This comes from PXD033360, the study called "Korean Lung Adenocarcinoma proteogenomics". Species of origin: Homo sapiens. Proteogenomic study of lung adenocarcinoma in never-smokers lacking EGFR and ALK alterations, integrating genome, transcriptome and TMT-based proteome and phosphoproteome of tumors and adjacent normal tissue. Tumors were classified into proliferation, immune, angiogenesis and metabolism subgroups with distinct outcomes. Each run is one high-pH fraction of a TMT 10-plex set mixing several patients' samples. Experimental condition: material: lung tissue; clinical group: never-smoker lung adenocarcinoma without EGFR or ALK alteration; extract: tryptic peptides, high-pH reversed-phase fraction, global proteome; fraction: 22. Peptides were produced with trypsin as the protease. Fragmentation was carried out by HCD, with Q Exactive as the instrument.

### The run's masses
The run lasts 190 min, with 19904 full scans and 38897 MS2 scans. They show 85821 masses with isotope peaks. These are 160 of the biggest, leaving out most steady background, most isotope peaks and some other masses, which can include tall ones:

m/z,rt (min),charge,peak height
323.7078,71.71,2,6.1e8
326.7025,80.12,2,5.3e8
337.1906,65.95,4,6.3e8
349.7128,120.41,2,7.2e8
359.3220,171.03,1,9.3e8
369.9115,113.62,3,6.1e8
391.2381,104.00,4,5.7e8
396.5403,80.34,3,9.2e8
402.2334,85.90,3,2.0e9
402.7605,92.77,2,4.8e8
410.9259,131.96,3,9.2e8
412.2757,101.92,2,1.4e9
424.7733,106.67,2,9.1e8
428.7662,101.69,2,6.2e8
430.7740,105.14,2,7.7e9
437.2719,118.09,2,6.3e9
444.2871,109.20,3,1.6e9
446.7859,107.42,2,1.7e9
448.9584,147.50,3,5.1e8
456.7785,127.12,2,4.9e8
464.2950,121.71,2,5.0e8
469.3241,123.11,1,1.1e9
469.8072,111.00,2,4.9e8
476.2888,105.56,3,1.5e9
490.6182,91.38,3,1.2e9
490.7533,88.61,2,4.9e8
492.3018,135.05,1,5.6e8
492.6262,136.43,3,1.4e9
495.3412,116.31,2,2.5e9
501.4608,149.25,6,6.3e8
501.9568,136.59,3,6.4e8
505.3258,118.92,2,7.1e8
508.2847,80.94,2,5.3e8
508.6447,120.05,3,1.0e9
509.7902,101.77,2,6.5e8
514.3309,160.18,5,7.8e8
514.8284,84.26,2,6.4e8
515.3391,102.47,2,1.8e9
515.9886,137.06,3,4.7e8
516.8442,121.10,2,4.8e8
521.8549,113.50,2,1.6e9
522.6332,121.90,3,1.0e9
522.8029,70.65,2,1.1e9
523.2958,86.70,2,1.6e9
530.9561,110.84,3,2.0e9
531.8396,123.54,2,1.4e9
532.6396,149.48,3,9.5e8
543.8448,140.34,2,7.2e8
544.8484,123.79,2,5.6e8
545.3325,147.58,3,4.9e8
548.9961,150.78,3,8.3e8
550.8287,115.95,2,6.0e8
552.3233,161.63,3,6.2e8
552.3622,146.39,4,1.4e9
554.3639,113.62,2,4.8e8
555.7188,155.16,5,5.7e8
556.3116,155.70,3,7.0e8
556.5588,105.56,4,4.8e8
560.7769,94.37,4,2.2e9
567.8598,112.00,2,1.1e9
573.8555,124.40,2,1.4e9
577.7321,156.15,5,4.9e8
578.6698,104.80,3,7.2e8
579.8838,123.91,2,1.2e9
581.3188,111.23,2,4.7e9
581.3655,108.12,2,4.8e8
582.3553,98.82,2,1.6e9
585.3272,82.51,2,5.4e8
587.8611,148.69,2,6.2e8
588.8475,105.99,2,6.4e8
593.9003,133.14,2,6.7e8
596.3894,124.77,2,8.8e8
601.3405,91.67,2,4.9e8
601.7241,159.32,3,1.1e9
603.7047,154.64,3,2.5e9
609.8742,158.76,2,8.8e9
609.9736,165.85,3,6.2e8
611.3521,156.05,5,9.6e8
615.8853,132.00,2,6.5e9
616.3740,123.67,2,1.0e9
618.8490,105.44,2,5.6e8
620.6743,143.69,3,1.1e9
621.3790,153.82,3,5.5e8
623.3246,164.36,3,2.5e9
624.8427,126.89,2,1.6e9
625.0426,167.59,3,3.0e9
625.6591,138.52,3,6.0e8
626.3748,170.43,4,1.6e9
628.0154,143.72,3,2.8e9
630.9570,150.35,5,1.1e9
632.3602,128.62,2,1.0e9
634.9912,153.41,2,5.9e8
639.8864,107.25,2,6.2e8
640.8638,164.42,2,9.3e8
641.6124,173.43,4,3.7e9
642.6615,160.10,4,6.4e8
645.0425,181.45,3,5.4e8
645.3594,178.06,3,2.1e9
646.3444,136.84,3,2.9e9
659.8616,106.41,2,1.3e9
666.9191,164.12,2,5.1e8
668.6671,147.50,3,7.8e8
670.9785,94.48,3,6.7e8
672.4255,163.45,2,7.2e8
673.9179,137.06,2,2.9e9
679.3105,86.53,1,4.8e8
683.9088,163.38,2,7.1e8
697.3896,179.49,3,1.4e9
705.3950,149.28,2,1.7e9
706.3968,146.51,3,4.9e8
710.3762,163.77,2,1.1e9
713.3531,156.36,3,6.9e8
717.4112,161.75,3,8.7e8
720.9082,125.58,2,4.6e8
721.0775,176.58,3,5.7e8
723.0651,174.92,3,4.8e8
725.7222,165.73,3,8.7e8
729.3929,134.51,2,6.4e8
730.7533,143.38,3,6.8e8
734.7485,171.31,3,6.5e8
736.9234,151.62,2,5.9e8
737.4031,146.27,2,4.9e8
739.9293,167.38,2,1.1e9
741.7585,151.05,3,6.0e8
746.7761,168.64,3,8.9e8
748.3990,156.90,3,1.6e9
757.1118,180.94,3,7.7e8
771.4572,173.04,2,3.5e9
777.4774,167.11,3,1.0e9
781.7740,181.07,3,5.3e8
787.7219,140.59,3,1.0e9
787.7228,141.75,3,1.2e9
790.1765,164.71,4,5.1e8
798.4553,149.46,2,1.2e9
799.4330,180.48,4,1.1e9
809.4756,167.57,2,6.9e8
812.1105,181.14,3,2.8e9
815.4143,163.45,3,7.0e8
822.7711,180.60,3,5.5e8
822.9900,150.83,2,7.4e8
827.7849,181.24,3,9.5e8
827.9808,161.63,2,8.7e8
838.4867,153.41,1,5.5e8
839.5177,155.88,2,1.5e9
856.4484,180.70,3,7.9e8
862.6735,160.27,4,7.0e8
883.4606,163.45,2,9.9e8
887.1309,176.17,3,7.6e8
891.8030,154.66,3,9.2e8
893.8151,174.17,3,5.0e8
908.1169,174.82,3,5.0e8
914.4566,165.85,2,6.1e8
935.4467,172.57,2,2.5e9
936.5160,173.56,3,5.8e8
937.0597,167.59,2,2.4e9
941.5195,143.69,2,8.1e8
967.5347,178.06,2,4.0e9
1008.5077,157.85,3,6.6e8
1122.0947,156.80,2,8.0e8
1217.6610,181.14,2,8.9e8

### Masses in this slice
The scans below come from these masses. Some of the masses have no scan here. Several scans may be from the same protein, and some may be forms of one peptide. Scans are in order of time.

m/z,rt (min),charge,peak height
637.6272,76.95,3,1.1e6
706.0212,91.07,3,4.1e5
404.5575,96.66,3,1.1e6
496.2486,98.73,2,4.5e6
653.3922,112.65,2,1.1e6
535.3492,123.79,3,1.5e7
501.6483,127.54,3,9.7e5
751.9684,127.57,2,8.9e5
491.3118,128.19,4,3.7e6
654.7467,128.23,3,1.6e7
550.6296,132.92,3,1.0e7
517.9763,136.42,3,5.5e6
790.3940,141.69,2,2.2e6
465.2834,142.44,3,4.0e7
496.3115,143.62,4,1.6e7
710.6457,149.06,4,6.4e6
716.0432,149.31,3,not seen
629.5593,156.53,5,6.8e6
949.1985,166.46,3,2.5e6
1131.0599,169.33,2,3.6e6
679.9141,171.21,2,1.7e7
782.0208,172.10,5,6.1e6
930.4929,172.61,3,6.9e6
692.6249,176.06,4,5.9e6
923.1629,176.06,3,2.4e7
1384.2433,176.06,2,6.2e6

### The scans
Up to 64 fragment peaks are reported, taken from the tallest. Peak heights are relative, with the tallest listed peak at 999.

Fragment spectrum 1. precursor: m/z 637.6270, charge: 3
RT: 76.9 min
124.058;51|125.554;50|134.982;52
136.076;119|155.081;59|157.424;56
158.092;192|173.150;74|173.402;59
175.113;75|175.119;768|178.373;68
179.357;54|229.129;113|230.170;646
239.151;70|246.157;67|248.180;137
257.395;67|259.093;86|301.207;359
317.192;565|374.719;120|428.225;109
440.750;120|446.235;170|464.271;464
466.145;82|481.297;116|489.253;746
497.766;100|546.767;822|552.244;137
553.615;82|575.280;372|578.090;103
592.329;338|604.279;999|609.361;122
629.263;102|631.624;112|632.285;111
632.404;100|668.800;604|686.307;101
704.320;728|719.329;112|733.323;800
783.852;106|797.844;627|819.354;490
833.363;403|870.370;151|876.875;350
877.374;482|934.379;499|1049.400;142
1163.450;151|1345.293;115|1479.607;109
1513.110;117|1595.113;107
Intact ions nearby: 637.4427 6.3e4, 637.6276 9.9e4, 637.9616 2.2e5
Fragment assignments: 175.12 -> y1, 246.16 -> y2, 317.19 -> y3, 446.24 -> y4, 575.28 -> y5, 704.32 -> y6, 819.35 -> y7, 934.38 -> y8, 1049.40 -> y9, 1163.45 -> y10, 301.21 -> b1, 464.27 -> b2, 592.33 -> b3, 374.72 -> b4 2+, 489.25 -> b6 2+, 546.77 -> b7 2+, 604.28 -> b8 2+, 668.80 -> b9 2+, 733.32 -> b10 2+, 797.84 -> b11 2+, 833.36 -> b12 2+, 158.09 -> y1-NH3, 229.13 -> y2-NH3, 428.23 -> y4-H2O, 686.31 -> y6-H2O, 631.62 -> parent-H2O 3+, 259.09 -> internal EE, 136.08 -> immonium Y, 230.17 -> tag ion
Putative IDs: {"[TMT6plex]-AYQRNDDDEEEAAR": "99%"}
Source protein: Caldesmon (CALD1, Q05682)

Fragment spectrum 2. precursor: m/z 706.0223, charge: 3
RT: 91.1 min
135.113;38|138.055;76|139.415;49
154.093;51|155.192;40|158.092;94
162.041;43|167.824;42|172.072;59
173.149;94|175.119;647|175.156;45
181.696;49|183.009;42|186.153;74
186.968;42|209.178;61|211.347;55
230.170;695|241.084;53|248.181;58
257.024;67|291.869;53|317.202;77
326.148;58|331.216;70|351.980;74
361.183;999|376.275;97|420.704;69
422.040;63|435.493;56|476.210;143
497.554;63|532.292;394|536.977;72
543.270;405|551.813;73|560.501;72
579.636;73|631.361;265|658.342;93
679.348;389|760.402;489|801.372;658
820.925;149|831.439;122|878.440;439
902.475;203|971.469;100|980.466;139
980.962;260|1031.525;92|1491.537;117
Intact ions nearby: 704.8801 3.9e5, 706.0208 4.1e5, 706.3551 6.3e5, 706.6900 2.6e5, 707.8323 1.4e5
Fragment assignments: 175.12 -> y1, 361.18 -> y3, 476.21 -> y4, 801.37 -> y7, 543.27 -> y9 2+, 317.20 -> b1, 532.29 -> b4, 631.36 -> b5, 760.40 -> b6, 831.44 -> b7, 902.48 -> b8, 1031.53 -> b9, 658.34 -> b11 2+, 820.93 -> b14 2+, 878.44 -> b15 2+, 971.47 -> b17 2+, 158.09 -> y1-NH3, 230.17 -> tag ion
Putative IDs: {"[TMT6plex]-SSAGVEAAEQRPVEDGER": "99%"}
Source protein: Phostensin (PPP1R18, Q6NYC8)

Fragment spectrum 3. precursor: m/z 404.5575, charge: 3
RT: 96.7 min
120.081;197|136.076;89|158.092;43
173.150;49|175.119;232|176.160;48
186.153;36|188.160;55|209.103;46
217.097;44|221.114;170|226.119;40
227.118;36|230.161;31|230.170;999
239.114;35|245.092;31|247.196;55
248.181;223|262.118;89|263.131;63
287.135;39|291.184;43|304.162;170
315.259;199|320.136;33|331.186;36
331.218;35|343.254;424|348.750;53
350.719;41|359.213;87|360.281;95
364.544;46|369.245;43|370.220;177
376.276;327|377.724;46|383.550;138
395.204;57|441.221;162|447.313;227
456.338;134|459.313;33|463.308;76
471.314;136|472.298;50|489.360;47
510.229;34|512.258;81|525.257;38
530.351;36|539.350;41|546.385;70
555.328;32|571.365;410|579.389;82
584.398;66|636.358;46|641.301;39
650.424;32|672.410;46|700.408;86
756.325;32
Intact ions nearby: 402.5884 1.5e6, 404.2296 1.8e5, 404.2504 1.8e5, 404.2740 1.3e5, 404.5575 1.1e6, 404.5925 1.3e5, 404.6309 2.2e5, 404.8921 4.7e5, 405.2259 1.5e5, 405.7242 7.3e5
Fragment assignments: 175.12 -> y1, 304.16 -> y2, 441.22 -> y3, 221.11 -> y3 2+, 512.26 -> y4, 641.30 -> y5, 756.33 -> y6, 343.25 -> b1, 456.34 -> b2, 571.37 -> b3, 700.41 -> b4, 158.09 -> y1-NH3, 287.14 -> y2-NH3, 315.26 -> a1, 672.41 -> a4, 230.17 -> tag ion
Putative IDs: {"[TMT6plex]-ILDEAHER": "90%", "[TMT6plex]-IIDEAHER": "5%"}
Source protein: ATP-dependent RNA helicase DHX15 (DHX15, O43143) (or a close relative)

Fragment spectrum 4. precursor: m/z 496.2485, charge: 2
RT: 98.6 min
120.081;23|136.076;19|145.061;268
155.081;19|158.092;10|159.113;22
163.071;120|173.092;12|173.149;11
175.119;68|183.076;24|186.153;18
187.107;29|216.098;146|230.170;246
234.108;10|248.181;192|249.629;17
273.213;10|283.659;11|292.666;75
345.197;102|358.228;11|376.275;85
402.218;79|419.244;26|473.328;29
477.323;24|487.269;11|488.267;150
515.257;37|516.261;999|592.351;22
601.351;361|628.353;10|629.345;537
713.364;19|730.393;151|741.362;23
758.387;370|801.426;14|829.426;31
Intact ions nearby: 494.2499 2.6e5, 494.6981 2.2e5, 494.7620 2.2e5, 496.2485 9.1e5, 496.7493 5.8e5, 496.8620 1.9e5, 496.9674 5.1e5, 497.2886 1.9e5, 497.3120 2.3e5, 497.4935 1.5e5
Fragment assignments: 163.07 -> y2, 234.11 -> y3, 345.20 -> b1, 402.22 -> b2, 516.26 -> b3, 629.35 -> b4, 758.39 -> b5, 829.43 -> b6, 145.06 -> y2-H2O, 216.10 -> y3-H2O, 741.36 -> b5-NH3, 488.27 -> a3, 601.35 -> a4, 730.39 -> a5, 801.43 -> a6, 230.17 -> tag ion
Putative IDs: {"[TMT6plex]-DGNLEAGS": "99%"}
Source protein: N-acetylneuraminate lyase (NPL, Q9BXD5)

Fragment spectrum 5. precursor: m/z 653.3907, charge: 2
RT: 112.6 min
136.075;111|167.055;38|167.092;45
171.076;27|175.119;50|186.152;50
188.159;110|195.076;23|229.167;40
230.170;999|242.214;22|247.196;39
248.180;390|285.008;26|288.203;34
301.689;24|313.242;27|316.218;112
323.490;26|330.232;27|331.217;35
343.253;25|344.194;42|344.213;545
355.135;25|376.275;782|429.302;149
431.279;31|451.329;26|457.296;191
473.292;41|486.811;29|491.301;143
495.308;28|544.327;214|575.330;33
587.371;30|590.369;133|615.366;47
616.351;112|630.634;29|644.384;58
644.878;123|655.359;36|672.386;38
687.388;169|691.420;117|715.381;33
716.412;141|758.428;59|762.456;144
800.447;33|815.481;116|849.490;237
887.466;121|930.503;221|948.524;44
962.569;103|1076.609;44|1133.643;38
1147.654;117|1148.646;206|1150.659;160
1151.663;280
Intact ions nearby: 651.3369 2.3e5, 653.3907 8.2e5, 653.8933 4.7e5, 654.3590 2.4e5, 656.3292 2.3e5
Fragment assignments: 376.28 -> y1, 491.30 -> y2, 590.37 -> y3, 691.42 -> y4, 762.46 -> y5, 849.49 -> y6, 962.57 -> y7, 344.21 -> b1, 457.30 -> b2, 544.33 -> b3, 615.37 -> b4, 716.41 -> b5, 815.48 -> b6, 930.50 -> b7, 473.29 -> y2-H2O, 316.22 -> a1, 429.30 -> a2, 587.37 -> a4, 644.38 -> parent-H2O 2+, 644.88 -> parent-NH3 2+, 230.17 -> tag ion
Putative IDs: {"[TMT6plex]-NISATVDK[TMT6plex]": "99%"}
Source protein: Exocyst complex component 6B (EXOC6B, Q9Y2D4)

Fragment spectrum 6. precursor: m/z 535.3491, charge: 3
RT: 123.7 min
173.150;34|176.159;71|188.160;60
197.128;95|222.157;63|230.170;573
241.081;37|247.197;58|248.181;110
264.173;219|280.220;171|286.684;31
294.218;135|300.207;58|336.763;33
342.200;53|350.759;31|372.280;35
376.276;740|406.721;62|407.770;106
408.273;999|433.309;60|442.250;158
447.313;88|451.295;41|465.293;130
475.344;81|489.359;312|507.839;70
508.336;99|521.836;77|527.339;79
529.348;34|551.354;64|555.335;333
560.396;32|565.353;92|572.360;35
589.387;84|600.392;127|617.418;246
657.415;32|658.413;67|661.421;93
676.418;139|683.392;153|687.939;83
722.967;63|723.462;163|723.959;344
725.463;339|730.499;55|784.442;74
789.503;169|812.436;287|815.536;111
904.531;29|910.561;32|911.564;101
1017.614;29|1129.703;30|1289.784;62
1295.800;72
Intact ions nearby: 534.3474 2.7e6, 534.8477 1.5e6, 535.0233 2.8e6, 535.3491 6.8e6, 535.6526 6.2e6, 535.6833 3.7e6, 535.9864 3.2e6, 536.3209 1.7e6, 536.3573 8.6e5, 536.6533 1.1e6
Fragment assignments: 376.28 -> y1, 475.34 -> y2, 789.50 -> y5, 1017.61 -> y7, 294.22 -> b1 2+, 815.54 -> b3, 408.27 -> b3 2+, 465.29 -> b4 2+, 1129.70 -> b6, 565.35 -> b6 2+, 911.56 -> b4-H2O, 529.35 -> parent-H2O 3+, 230.17 -> tag ion
Putative IDs: {"[TMT6plex]-K[TMT6plex]VENSIVK[TMT6plex]": "95%"}
Source protein: Transcriptional activator GLI3 (GLI3, P10071)

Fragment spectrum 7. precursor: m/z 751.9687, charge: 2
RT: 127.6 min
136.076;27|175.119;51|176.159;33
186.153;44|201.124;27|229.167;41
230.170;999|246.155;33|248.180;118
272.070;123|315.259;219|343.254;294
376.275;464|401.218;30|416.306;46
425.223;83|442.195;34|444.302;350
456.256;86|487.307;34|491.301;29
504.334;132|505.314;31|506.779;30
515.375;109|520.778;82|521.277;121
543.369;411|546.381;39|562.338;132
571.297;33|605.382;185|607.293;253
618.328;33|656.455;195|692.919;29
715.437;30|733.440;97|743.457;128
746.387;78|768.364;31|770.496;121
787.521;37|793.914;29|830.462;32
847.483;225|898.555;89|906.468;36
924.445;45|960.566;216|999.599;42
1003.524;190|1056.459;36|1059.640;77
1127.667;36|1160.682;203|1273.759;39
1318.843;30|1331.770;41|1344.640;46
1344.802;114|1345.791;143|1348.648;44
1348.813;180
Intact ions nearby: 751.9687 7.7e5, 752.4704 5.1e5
Fragment assignments: 376.28 -> y1, 504.33 -> y2, 605.38 -> y3, 733.44 -> y4, 847.48 -> y5, 960.57 -> y6, 1059.64 -> y7, 1160.68 -> y8, 343.25 -> b1, 444.30 -> b2, 543.37 -> b3, 656.46 -> b4, 770.50 -> b5, 898.56 -> b6, 999.60 -> b7, 1127.67 -> b8, 487.31 -> y2-NH3, 715.44 -> y4-H2O, 830.46 -> y5-NH3, 315.26 -> a1, 416.31 -> a2, 515.38 -> a3, 743.46 -> parent-NH3 2+, 201.12 -> internal TV, 230.17 -> tag ion
Putative IDs: {"[TMT6plex]-LTVINQTQK[TMT6plex]": "99%"}
Source protein: Large ribosomal subunit protein uL29 (RPL35, P42766)

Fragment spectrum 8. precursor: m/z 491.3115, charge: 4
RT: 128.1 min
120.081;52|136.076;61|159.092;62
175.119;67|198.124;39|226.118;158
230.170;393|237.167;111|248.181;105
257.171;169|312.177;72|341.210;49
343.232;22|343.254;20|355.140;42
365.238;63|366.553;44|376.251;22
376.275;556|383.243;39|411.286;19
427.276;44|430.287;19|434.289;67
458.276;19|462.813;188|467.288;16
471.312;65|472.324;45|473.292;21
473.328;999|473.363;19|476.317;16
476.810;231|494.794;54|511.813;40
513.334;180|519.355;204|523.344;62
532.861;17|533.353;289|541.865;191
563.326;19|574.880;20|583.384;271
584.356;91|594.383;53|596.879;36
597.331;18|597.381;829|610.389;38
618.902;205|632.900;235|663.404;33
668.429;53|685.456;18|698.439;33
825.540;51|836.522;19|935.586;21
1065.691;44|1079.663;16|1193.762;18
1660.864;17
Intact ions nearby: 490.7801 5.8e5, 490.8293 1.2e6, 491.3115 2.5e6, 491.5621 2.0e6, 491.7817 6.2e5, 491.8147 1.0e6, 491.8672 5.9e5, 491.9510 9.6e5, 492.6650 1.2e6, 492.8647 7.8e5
Fragment assignments: 376.28 -> y1, 473.33 -> y2, 237.17 -> y2 2+, 698.44 -> y4, 685.46 -> b4, 343.23 -> b4 2+, 427.28 -> b6 2+, 476.81 -> b7 2+, 1065.69 -> b8, 533.35 -> b8 2+, 1193.76 -> b9, 597.38 -> b9 2+, 632.90 -> b10 2+, 584.36 -> y3-NH3, 341.21 -> y4-NH3 2+, 668.43 -> b4-NH3, 383.24 -> b5-NH3 2+, 836.52 -> b6-NH3, 935.59 -> b7-NH3, 198.12 -> internal PQ-CO, 226.12 -> internal PQ, 230.17 -> tag ion
Putative IDs: {"[TMT6plex]-SVLRPAVLQAPQPK[TMT6plex]": "99%"}
Source protein: Ran-binding protein 3 (RANBP3, Q9H6Z4)

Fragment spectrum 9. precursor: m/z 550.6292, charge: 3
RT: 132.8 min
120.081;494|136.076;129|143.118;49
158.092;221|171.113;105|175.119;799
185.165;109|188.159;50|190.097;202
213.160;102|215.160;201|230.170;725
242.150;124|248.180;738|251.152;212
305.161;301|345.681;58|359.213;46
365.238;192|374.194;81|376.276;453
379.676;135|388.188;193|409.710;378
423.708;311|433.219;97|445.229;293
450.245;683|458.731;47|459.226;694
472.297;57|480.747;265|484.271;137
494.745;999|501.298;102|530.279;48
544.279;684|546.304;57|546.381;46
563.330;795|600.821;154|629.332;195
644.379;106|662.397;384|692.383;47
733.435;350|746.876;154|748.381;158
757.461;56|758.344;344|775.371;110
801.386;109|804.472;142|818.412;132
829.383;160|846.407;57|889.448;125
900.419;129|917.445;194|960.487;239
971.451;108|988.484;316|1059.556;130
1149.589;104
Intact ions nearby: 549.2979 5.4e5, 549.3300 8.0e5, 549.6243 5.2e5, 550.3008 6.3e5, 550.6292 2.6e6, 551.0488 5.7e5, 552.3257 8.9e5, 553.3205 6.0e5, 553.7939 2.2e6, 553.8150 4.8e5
Fragment assignments: 175.12 -> y1, 450.25 -> y4, 563.33 -> y5, 662.40 -> y6, 733.44 -> y7, 804.47 -> y8, 1149.59 -> y12, 501.30 -> b2, 251.15 -> b2 2+, 775.37 -> b5, 388.19 -> b5 2+, 846.41 -> b6, 423.71 -> b6 2+, 917.45 -> b7, 459.23 -> b7 2+, 988.48 -> b8, 494.75 -> b8 2+, 544.28 -> b9 2+, 600.82 -> b10 2+, 629.33 -> b11 2+, 158.09 -> y1-NH3, 305.16 -> y2-NH3, 433.22 -> y4-NH3, 546.30 -> y5-NH3, 484.27 -> b2-NH3, 242.15 -> b2-H2O 2+, 758.34 -> b5-NH3, 379.68 -> b5-NH3 2+, 829.38 -> b6-NH3, 900.42 -> b7-NH3, 971.45 -> b8-NH3, 818.41 -> a6, 889.45 -> a7, 960.49 -> a8, 143.12 -> internal AV-CO, 171.11 -> internal AV, 185.17 -> internal VL-CO, 213.16 -> internal VL, 120.08 -> immonium F, 230.17 -> tag ion
Putative IDs: {"[TMT6plex]-RDC[Carbamidomethyl]GGAAAVLGAFR": "99%"}
Source protein: Probable aminopeptidase NPEPL1 (NPEPL1, Q8NDH3)

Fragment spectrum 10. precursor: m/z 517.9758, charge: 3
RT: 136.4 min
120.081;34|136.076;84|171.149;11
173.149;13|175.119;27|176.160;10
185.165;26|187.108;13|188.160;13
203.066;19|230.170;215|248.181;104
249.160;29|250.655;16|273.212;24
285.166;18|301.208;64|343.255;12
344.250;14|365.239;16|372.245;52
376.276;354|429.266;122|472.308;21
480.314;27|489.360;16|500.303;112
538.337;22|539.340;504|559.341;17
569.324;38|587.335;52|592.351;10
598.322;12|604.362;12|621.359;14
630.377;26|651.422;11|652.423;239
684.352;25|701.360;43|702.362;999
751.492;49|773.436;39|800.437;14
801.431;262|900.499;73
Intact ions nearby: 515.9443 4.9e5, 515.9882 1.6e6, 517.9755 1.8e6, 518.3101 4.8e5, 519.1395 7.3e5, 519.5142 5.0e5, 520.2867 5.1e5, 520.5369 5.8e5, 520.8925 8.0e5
Fragment assignments: 376.28 -> y1, 539.34 -> y2, 652.42 -> y3, 751.49 -> y4, 301.21 -> b1, 372.25 -> b2, 429.27 -> b3, 500.30 -> b4, 587.34 -> b5, 702.36 -> b6, 801.43 -> b7, 900.50 -> b8, 569.32 -> b5-H2O, 684.35 -> b6-H2O, 273.21 -> a1, 344.25 -> a2, 472.31 -> a4, 559.34 -> a5, 773.44 -> a7, 203.07 -> internal SD, 136.08 -> immonium Y, 230.17 -> tag ion
Putative IDs: {"[TMT6plex]-AAGASDVVLYK[TMT6plex]": "99%"}
Source protein: Phenylalanine--tRNA ligase beta subunit (FARSB, Q9NSD9)

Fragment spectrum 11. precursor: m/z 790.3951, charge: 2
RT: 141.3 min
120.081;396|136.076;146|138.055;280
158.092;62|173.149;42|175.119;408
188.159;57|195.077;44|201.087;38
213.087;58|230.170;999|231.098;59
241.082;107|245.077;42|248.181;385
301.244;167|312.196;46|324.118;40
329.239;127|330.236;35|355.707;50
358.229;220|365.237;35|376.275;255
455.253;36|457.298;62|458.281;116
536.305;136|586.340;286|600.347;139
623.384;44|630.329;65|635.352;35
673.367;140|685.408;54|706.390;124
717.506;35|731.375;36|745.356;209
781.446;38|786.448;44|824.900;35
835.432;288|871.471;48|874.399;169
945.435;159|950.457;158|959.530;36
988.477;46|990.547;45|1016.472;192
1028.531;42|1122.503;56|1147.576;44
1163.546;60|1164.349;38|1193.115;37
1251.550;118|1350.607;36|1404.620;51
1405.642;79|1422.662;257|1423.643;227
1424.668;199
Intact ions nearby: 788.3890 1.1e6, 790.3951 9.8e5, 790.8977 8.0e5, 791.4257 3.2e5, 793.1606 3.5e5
Fragment assignments: 175.12 -> y1, 635.35 -> y5, 706.39 -> y6, 835.43 -> y7, 950.46 -> y8, 1122.50 -> y10, 1251.55 -> y11, 329.24 -> b1, 458.28 -> b2, 630.33 -> b4, 745.36 -> b5, 874.40 -> b6, 945.44 -> b7, 1016.47 -> b8, 1163.55 -> b9, 158.09 -> y1-NH3, 301.24 -> a1, 988.48 -> a8, 120.08 -> immonium F, 230.17 -> tag ion
Putative IDs: {"[TMT6plex]-VEGDDEAAFLER": "99%"}
Source protein: Caldesmon (CALD1, Q05682)

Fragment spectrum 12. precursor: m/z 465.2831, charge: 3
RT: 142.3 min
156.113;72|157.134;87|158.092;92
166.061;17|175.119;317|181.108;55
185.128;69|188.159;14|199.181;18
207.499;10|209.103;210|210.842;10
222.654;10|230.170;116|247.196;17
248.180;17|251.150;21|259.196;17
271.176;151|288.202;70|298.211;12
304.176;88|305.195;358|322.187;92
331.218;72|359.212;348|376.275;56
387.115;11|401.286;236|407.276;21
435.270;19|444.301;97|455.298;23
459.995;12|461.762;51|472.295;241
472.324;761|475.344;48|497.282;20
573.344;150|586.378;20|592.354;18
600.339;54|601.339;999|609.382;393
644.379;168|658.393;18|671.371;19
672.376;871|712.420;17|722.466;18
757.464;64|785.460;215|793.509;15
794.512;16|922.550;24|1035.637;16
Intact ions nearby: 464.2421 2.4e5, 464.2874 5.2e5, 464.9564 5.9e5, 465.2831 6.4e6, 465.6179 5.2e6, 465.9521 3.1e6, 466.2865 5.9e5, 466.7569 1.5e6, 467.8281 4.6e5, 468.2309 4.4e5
Fragment assignments: 175.12 -> y1, 288.20 -> y2, 401.29 -> y3, 472.32 -> y4, 609.38 -> y5, 305.20 -> y5 2+, 722.47 -> y6, 793.51 -> y7, 922.55 -> y8, 1035.64 -> y9, 359.21 -> b1, 472.30 -> b2, 601.34 -> b3, 672.38 -> b4, 785.46 -> b5, 461.76 -> b6 2+, 497.28 -> b7 2+, 158.09 -> y1-NH3, 271.18 -> y2-NH3, 455.30 -> y4-NH3, 592.35 -> y5-NH3, 331.22 -> a1, 444.30 -> a2, 573.34 -> a3, 644.38 -> a4, 757.46 -> a5, 157.13 -> internal AI-CO, 181.11 -> internal HA-CO, 185.13 -> internal AI, 209.10 -> internal HA, 251.15 -> internal IH, 298.21 -> internal AIL, 322.19 -> internal AIH, 435.27 -> internal IHAI, 230.17 -> tag ion
Putative IDs: {"[TMT6plex]-EIEAIHAILR": "99%"}
Source protein: Thyroid receptor-interacting protein 11 (TRIP11, Q15643)

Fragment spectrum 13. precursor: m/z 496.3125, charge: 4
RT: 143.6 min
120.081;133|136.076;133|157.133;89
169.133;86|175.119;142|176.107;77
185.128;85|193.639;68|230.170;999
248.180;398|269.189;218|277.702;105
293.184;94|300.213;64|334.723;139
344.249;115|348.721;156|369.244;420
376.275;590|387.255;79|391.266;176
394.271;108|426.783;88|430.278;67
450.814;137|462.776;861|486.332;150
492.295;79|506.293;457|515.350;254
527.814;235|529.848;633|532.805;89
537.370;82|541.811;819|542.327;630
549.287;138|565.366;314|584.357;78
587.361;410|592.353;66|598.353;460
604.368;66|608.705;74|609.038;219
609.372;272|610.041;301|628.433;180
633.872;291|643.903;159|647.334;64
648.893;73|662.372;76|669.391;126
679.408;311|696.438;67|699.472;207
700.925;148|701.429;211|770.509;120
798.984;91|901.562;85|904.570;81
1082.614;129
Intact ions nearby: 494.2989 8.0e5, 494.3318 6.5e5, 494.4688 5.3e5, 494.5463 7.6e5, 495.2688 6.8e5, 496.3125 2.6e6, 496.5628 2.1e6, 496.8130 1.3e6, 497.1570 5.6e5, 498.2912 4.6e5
Fragment assignments: 376.28 -> y1, 394.27 -> y5 2+, 450.81 -> y6 2+, 486.33 -> y7 2+, 529.85 -> y8 2+, 587.36 -> y9 2+, 643.90 -> y10 2+, 700.93 -> y11 2+, 798.98 -> y13 2+, 193.64 -> b1 2+, 696.44 -> b4, 348.72 -> b4 2+, 462.78 -> b6 2+, 506.29 -> b7 2+, 1082.61 -> b8, 541.81 -> b8 2+, 598.35 -> b9 2+, 633.87 -> b10 2+, 669.39 -> b11 2+, 515.35 -> y2-NH3, 628.43 -> y3-NH3, 699.47 -> y4-NH3, 770.51 -> y5-NH3, 565.37 -> b3-NH3, 679.41 -> b4-NH3, 532.81 -> b8-H2O 2+, 157.13 -> internal AL-CO, 185.13 -> internal AL, 230.17 -> tag ion, 701.43 -> y11 2+ 13C
Putative IDs: {"[TMT6plex]-RPVNLDSALAALRK[TMT6plex]": "99%"}
Source protein: Leucine repeat adapter protein 25 (FAM89B, Q8N5H3)

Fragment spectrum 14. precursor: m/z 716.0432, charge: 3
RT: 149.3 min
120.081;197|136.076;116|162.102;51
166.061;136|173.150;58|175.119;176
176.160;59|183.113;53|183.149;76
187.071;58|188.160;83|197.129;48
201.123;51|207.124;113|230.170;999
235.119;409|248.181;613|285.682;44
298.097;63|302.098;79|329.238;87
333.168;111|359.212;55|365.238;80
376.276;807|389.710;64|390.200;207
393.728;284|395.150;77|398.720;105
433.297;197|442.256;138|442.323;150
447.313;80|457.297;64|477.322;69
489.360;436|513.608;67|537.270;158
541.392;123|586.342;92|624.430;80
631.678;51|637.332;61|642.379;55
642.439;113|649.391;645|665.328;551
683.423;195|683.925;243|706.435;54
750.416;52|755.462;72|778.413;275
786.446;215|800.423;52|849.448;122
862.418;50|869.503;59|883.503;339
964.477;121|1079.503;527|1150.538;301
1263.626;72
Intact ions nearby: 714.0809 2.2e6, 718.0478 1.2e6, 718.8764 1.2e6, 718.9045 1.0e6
Fragment assignments: 376.28 -> y1, 489.36 -> y2, 649.39 -> y3, 786.45 -> y4, 393.73 -> y4 2+, 883.50 -> y5, 442.26 -> y5 2+, 390.20 -> b1, 537.27 -> b2, 665.33 -> b3, 778.41 -> b4, 849.45 -> b5, 964.48 -> b6, 1079.50 -> b7, 1150.54 -> b8, 1263.63 -> b9, 637.33 -> a3, 750.42 -> a4, 187.07 -> internal AD, 207.12 -> internal PH-CO, 235.12 -> internal PH, 298.10 -> internal HC[Carbamidomethyl], 302.10 -> internal ADD, 395.15 -> internal PHC[Carbamidomethyl], 120.08 -> immonium F, 230.17 -> tag ion
Putative IDs: {"[TMT6plex]-C[Carbamidomethyl]FQLADDALPHC[Carbamidomethyl]IK[TMT6plex]": "99%"}
Source protein: Ras and Rab interactor 3 (RIN3, Q8TB24)

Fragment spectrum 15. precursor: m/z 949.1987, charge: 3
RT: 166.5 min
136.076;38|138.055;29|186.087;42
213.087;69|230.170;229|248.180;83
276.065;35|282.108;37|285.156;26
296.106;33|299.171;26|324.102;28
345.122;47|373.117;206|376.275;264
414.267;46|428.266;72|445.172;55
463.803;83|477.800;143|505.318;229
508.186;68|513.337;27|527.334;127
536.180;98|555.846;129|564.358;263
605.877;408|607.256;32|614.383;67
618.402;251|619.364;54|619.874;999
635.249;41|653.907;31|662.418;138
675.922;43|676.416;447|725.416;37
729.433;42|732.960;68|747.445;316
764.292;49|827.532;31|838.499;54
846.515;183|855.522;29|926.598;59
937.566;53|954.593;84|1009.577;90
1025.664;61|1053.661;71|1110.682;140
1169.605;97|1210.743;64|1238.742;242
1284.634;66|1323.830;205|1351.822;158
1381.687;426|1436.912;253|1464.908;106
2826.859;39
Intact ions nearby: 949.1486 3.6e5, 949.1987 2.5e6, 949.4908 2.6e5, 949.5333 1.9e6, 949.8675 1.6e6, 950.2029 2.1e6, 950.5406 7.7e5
Fragment assignments: 376.28 -> y1, 505.32 -> y2, 618.40 -> y3, 747.45 -> y4, 846.52 -> y5, 1009.58 -> y6, 1169.61 -> y7, 1284.63 -> y8, 1381.69 -> y9, 614.38 -> b3, 855.52 -> b5, 428.27 -> b5 2+, 954.59 -> b6, 477.80 -> b6 2+, 1053.66 -> b7, 527.33 -> b7 2+, 1110.68 -> b8, 555.85 -> b8 2+, 1238.74 -> b9, 619.87 -> b9 2+, 1351.82 -> b10, 676.42 -> b10 2+, 1464.91 -> b11, 732.96 -> b11 2+, 729.43 -> y4-H2O, 725.42 -> b4-NH3, 838.50 -> b5-NH3, 937.57 -> b6-NH3, 827.53 -> a5, 926.60 -> a6, 1025.66 -> a7, 1210.74 -> a9, 1323.83 -> a10, 1436.91 -> a11, 186.09 -> internal GQ, 213.09 -> internal PD, 276.07 -> internal DC[Carbamidomethyl], 285.16 -> internal VGQ, 296.11 -> internal C[Carbamidomethyl]Y-CO, 299.17 -> internal GQL, 324.10 -> internal C[Carbamidomethyl]Y, 373.12 -> internal PDC[Carbamidomethyl], 536.18 -> internal PDC[Carbamidomethyl]Y, 635.25 -> internal PDC[Carbamidomethyl]YV, 764.29 -> internal PDC[Carbamidomethyl]YVE, 136.08 -> immonium Y, 230.17 -> tag ion
Putative IDs: {"[TMT6plex]-IRDQLVVGQLIPDC[Carbamidomethyl]YVELEK[TMT6plex]": "99%"}
Source protein: Leucine-rich repeat serine/threonine-protein kinase 2 (LRRK2, Q5S007)

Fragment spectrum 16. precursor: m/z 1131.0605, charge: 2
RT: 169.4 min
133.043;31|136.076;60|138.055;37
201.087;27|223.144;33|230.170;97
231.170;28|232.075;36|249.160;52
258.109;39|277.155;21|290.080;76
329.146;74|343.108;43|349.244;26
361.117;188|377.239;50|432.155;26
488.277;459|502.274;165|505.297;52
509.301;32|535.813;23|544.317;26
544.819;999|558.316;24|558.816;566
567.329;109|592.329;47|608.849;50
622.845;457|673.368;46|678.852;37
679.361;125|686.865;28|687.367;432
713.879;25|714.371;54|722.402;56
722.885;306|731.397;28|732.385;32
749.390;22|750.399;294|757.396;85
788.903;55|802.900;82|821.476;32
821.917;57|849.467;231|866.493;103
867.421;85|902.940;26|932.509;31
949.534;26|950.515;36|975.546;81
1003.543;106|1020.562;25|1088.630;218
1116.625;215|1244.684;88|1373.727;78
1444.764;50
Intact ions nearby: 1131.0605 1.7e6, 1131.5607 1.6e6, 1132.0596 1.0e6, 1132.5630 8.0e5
Fragment assignments: none
Putative IDs: none found

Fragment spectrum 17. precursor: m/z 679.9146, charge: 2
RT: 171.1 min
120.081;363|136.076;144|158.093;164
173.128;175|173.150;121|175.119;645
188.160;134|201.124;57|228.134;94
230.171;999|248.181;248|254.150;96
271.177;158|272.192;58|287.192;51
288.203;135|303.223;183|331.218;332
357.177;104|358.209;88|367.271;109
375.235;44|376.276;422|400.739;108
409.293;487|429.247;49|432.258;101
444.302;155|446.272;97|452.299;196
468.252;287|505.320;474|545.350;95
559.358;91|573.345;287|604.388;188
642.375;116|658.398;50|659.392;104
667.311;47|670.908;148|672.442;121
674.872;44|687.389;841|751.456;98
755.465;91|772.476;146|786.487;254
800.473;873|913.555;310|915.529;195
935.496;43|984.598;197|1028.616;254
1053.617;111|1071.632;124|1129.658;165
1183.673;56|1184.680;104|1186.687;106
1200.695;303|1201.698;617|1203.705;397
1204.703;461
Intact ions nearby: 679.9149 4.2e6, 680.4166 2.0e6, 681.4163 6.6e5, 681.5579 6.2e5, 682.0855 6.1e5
Fragment assignments: 175.12 -> y1, 288.20 -> y2, 375.24 -> y3, 446.27 -> y4, 559.36 -> y5, 672.44 -> y6, 786.49 -> y7, 915.53 -> y8, 1028.62 -> y9, 331.22 -> b1, 444.30 -> b2, 573.35 -> b3, 687.39 -> b4, 800.47 -> b5, 913.56 -> b6, 984.60 -> b7, 1071.63 -> b8, 158.09 -> y1-NH3, 271.18 -> y2-NH3, 358.21 -> y3-NH3, 429.25 -> y4-NH3, 1053.62 -> b8-H2O, 303.22 -> a1, 545.35 -> a3, 659.39 -> a4, 772.48 -> a5, 670.91 -> parent-H2O 2+, 173.13 -> internal SI-CO, 201.12 -> internal SI, 228.13 -> internal NL, 357.18 -> internal LEN, 230.17 -> tag ion
Putative IDs: {"[TMT6plex]-TLENLLASIR": "99%"}
Source protein: Coiled-coil and C2 domain-containing protein 1A (CC2D1A, Q6P1N0)

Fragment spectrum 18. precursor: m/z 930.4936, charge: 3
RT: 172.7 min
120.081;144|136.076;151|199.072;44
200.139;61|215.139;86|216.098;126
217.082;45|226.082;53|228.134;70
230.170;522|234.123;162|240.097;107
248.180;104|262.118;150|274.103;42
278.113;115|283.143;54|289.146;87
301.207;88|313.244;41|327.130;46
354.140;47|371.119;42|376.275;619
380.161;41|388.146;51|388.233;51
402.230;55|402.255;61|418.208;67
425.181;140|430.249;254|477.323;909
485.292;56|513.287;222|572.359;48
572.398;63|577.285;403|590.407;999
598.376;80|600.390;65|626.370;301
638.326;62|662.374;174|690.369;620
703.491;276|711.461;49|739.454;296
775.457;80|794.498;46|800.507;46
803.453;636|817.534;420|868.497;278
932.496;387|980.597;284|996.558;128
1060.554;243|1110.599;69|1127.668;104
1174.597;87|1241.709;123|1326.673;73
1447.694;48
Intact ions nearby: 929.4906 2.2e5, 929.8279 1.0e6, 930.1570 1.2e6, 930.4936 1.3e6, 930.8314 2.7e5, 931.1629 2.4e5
Fragment assignments: 376.28 -> y1, 477.32 -> y2, 590.41 -> y3, 703.49 -> y4, 817.53 -> y5, 980.60 -> y6, 1127.67 -> y7, 1241.71 -> y8, 301.21 -> b1, 430.25 -> b2, 577.29 -> b3, 690.37 -> b4, 803.45 -> b5, 932.50 -> b6, 1060.55 -> b7, 1174.60 -> b8, 1447.69 -> b11, 572.40 -> y3-H2O, 800.51 -> y5-NH3, 662.37 -> y9-NH3 2+, 513.29 -> b3-CH4SO, 626.37 -> b4-CH4SO, 739.45 -> b5-CH4SO, 868.50 -> b6-CH4SO, 996.56 -> b7-CH4SO, 1110.60 -> b8-CH4SO, 1326.67 -> b10-CH4SO, 402.26 -> a2, 775.46 -> a5, 199.07 -> internal TD-H2O, 200.14 -> internal NI-CO, 215.14 -> internal LT, 216.10 -> internal NT, 217.08 -> internal TD, 228.13 -> internal NI, 234.12 -> internal NF-CO, 262.12 -> internal NF, 274.10 -> internal TDG, 278.11 -> internal YN, 388.15 -> internal NTDG, 418.21 -> internal GVNF, 425.18 -> internal NFY, 120.08 -> immonium F, 136.08 -> immonium Y, 230.17 -> tag ion
Putative IDs: {"[TMT6plex]-AEM[Oxidation]IIEQNTDGVNFYNILTK[TMT6plex] picked at isotope +2": "99%"}
Source protein: Retinoid-inducible serine carboxypeptidase (SCPEP1, Q9HB40)

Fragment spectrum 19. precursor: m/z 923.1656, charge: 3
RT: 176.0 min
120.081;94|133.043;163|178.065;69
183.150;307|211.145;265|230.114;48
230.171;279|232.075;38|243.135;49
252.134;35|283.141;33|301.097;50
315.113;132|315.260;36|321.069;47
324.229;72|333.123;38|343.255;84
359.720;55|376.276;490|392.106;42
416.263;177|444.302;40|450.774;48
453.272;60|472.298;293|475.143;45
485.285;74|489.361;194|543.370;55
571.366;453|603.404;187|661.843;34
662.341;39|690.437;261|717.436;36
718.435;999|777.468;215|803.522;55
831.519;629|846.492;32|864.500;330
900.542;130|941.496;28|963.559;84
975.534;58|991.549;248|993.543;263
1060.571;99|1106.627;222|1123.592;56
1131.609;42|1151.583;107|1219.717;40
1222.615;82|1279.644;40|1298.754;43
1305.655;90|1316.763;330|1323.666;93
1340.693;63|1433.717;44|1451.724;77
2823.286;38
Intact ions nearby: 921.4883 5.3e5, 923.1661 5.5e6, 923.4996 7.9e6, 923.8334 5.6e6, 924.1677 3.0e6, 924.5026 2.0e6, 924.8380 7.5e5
Fragment assignments: 376.28 -> y1, 489.36 -> y2, 603.40 -> y3, 690.44 -> y4, 777.47 -> y5, 864.50 -> y6, 993.54 -> y7, 1106.63 -> y8, 1219.72 -> y9, 1316.76 -> y10, 343.26 -> b1, 472.30 -> b2, 571.37 -> b3, 718.44 -> b4, 831.52 -> b5, 991.55 -> b6, 1151.58 -> b7, 1222.62 -> b8, 1323.67 -> b9, 1451.72 -> b10, 846.49 -> y6-H2O, 975.53 -> y7-H2O, 1298.75 -> y10-H2O, 1305.66 -> b9-H2O, 1433.72 -> b10-H2O, 315.26 -> a1, 444.30 -> a2, 543.37 -> a3, 803.52 -> a5, 963.56 -> a6, 1123.59 -> a7, 183.15 -> internal PI-CO, 211.15 -> internal PI, 230.11 -> internal TQ, 232.08 -> internal C[Carbamidomethyl]A, 243.14 -> internal IE, 315.11 -> internal C[Carbamidomethyl]AT-H2O, 321.07 -> internal C[Carbamidomethyl]C[Carbamidomethyl], 324.23 -> internal PII, 333.12 -> internal C[Carbamidomethyl]AT, 392.11 -> internal C[Carbamidomethyl]C[Carbamidomethyl]A, 453.27 -> internal PIIE, 120.08 -> immonium F, 133.04 -> immonium C(cam), 230.17 -> tag ion
Putative IDs: {"[TMT6plex]-LEVFLC[Carbamidomethyl]C[Carbamidomethyl]ATQPIIESSSNIK[TMT6plex]": "99%"}
Source protein: Protein XRP2 (RP2, O75695)

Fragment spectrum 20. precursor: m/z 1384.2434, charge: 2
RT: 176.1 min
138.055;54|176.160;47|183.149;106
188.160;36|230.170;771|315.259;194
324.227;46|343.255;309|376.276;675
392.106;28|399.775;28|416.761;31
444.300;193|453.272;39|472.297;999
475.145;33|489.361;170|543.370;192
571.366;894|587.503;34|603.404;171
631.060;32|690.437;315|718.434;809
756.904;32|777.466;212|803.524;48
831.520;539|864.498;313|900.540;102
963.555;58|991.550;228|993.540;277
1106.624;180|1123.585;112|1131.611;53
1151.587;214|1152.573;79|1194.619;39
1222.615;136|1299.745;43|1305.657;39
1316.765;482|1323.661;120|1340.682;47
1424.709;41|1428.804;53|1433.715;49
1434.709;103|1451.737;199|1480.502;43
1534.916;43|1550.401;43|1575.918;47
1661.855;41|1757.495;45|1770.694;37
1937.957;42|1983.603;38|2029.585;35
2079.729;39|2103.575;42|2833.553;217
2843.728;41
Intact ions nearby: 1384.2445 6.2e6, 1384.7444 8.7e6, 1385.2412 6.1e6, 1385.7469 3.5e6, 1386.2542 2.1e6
The same neutral mass as scan 19, at another charge and at about the same time. Shared peaks include that scan's y2, y3, y4, y5, y6, y7, y8 and y10.
Fragment assignments: 376.28 -> y1, 489.36 -> y2, 603.40 -> y3, 690.44 -> y4, 777.47 -> y5, 864.50 -> y6, 993.54 -> y7, 1106.62 -> y8, 1316.77 -> y10, 343.26 -> b1, 472.30 -> b2, 571.37 -> b3, 718.43 -> b4, 831.52 -> b5, 991.55 -> b6, 1151.59 -> b7, 1222.62 -> b8, 1323.66 -> b9, 1451.74 -> b10, 1661.86 -> b12, 1299.75 -> y10-NH3, 1305.66 -> b9-H2O, 1433.72 -> b10-H2O, 1434.71 -> b10-NH3, 315.26 -> a1, 444.30 -> a2, 543.37 -> a3, 803.52 -> a5, 963.56 -> a6, 1123.59 -> a7, 1194.62 -> a8, 324.23 -> internal PII, 392.11 -> internal C[Carbamidomethyl]C[Carbamidomethyl]A, 453.27 -> internal PIIE, 230.17 -> tag ion
Putative IDs: {"[TMT6plex]-LEVFLC[Carbamidomethyl]C[Carbamidomethyl]ATQPIIESSSNIK[TMT6plex]": "99%"}
Source protein: Protein XRP2 (RP2, O75695)

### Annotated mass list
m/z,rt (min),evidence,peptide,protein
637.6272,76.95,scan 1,[TMT6plex]-AYQRNDDDEEEAAR,CALD1
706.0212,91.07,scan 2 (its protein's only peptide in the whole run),[TMT6plex]-SSAGVEAAEQRPVEDGER,PPP1R18 (rests on one peptide)
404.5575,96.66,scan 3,[TMT6plex]-ILDEAHER,DHX15 (or a close relative)
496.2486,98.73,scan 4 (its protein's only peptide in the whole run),[TMT6plex]-DGNLEAGS,NPL (rests on one peptide)
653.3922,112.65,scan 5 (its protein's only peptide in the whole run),[TMT6plex]-NISATVDK[TMT6plex],EXOC6B (rests on one peptide)
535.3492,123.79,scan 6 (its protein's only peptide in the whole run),[TMT6plex]-K[TMT6plex]VENSIVK[TMT6plex],GLI3 (rests on one peptide)
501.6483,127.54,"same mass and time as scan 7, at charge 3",[TMT6plex]-LTVINQTQK[TMT6plex],RPL35
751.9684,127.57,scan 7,[TMT6plex]-LTVINQTQK[TMT6plex],RPL35
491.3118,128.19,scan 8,[TMT6plex]-SVLRPAVLQAPQPK[TMT6plex],RANBP3
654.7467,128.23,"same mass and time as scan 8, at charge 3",[TMT6plex]-SVLRPAVLQAPQPK[TMT6plex],RANBP3
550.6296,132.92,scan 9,[TMT6plex]-RDC[Carbamidomethyl]GGAAAVLGAFR,NPEPL1
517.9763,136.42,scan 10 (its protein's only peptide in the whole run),[TMT6plex]-AAGASDVVLYK[TMT6plex],FARSB (rests on one peptide)
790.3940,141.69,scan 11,[TMT6plex]-VEGDDEAAFLER,CALD1
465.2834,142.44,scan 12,[TMT6plex]-EIEAIHAILR,TRIP11
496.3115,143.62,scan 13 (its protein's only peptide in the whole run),[TMT6plex]-RPVNLDSALAALRK[TMT6plex],FAM89B (rests on one peptide)
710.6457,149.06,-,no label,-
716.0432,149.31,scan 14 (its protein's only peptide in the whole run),[TMT6plex]-C[Carbamidomethyl]FQLADDALPHC[Carbamidomethyl]IK[TMT6plex],RIN3 (rests on one peptide)
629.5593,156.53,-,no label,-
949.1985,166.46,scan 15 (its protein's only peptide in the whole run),[TMT6plex]-IRDQLVVGQLIPDC[Carbamidomethyl]YVELEK[TMT6plex],LRRK2 (rests on one peptide)
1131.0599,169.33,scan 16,no label,-
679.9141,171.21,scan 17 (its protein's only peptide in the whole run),[TMT6plex]-TLENLLASIR,CC2D1A (rests on one peptide)
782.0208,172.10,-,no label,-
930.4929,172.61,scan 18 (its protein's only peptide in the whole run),[TMT6plex]-AEM[Oxidation]IIEQNTDGVNFYNILTK[TMT6plex] picked at isotope +2,SCPEP1 (rests on one peptide)
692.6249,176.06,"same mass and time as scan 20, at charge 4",[TMT6plex]-LEVFLC[Carbamidomethyl]C[Carbamidomethyl]ATQPIIESSSNIK[TMT6plex],RP2
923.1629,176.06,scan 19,[TMT6plex]-LEVFLC[Carbamidomethyl]C[Carbamidomethyl]ATQPIIESSSNIK[TMT6plex],RP2
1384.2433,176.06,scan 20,[TMT6plex]-LEVFLC[Carbamidomethyl]C[Carbamidomethyl]ATQPIIESSSNIK[TMT6plex],RP2

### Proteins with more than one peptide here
- Scans 1 and 11: 2 peptides of Caldesmon (CALD1, Q05682). These scans cover residues 26-39 and 88-99 of its 793 residues.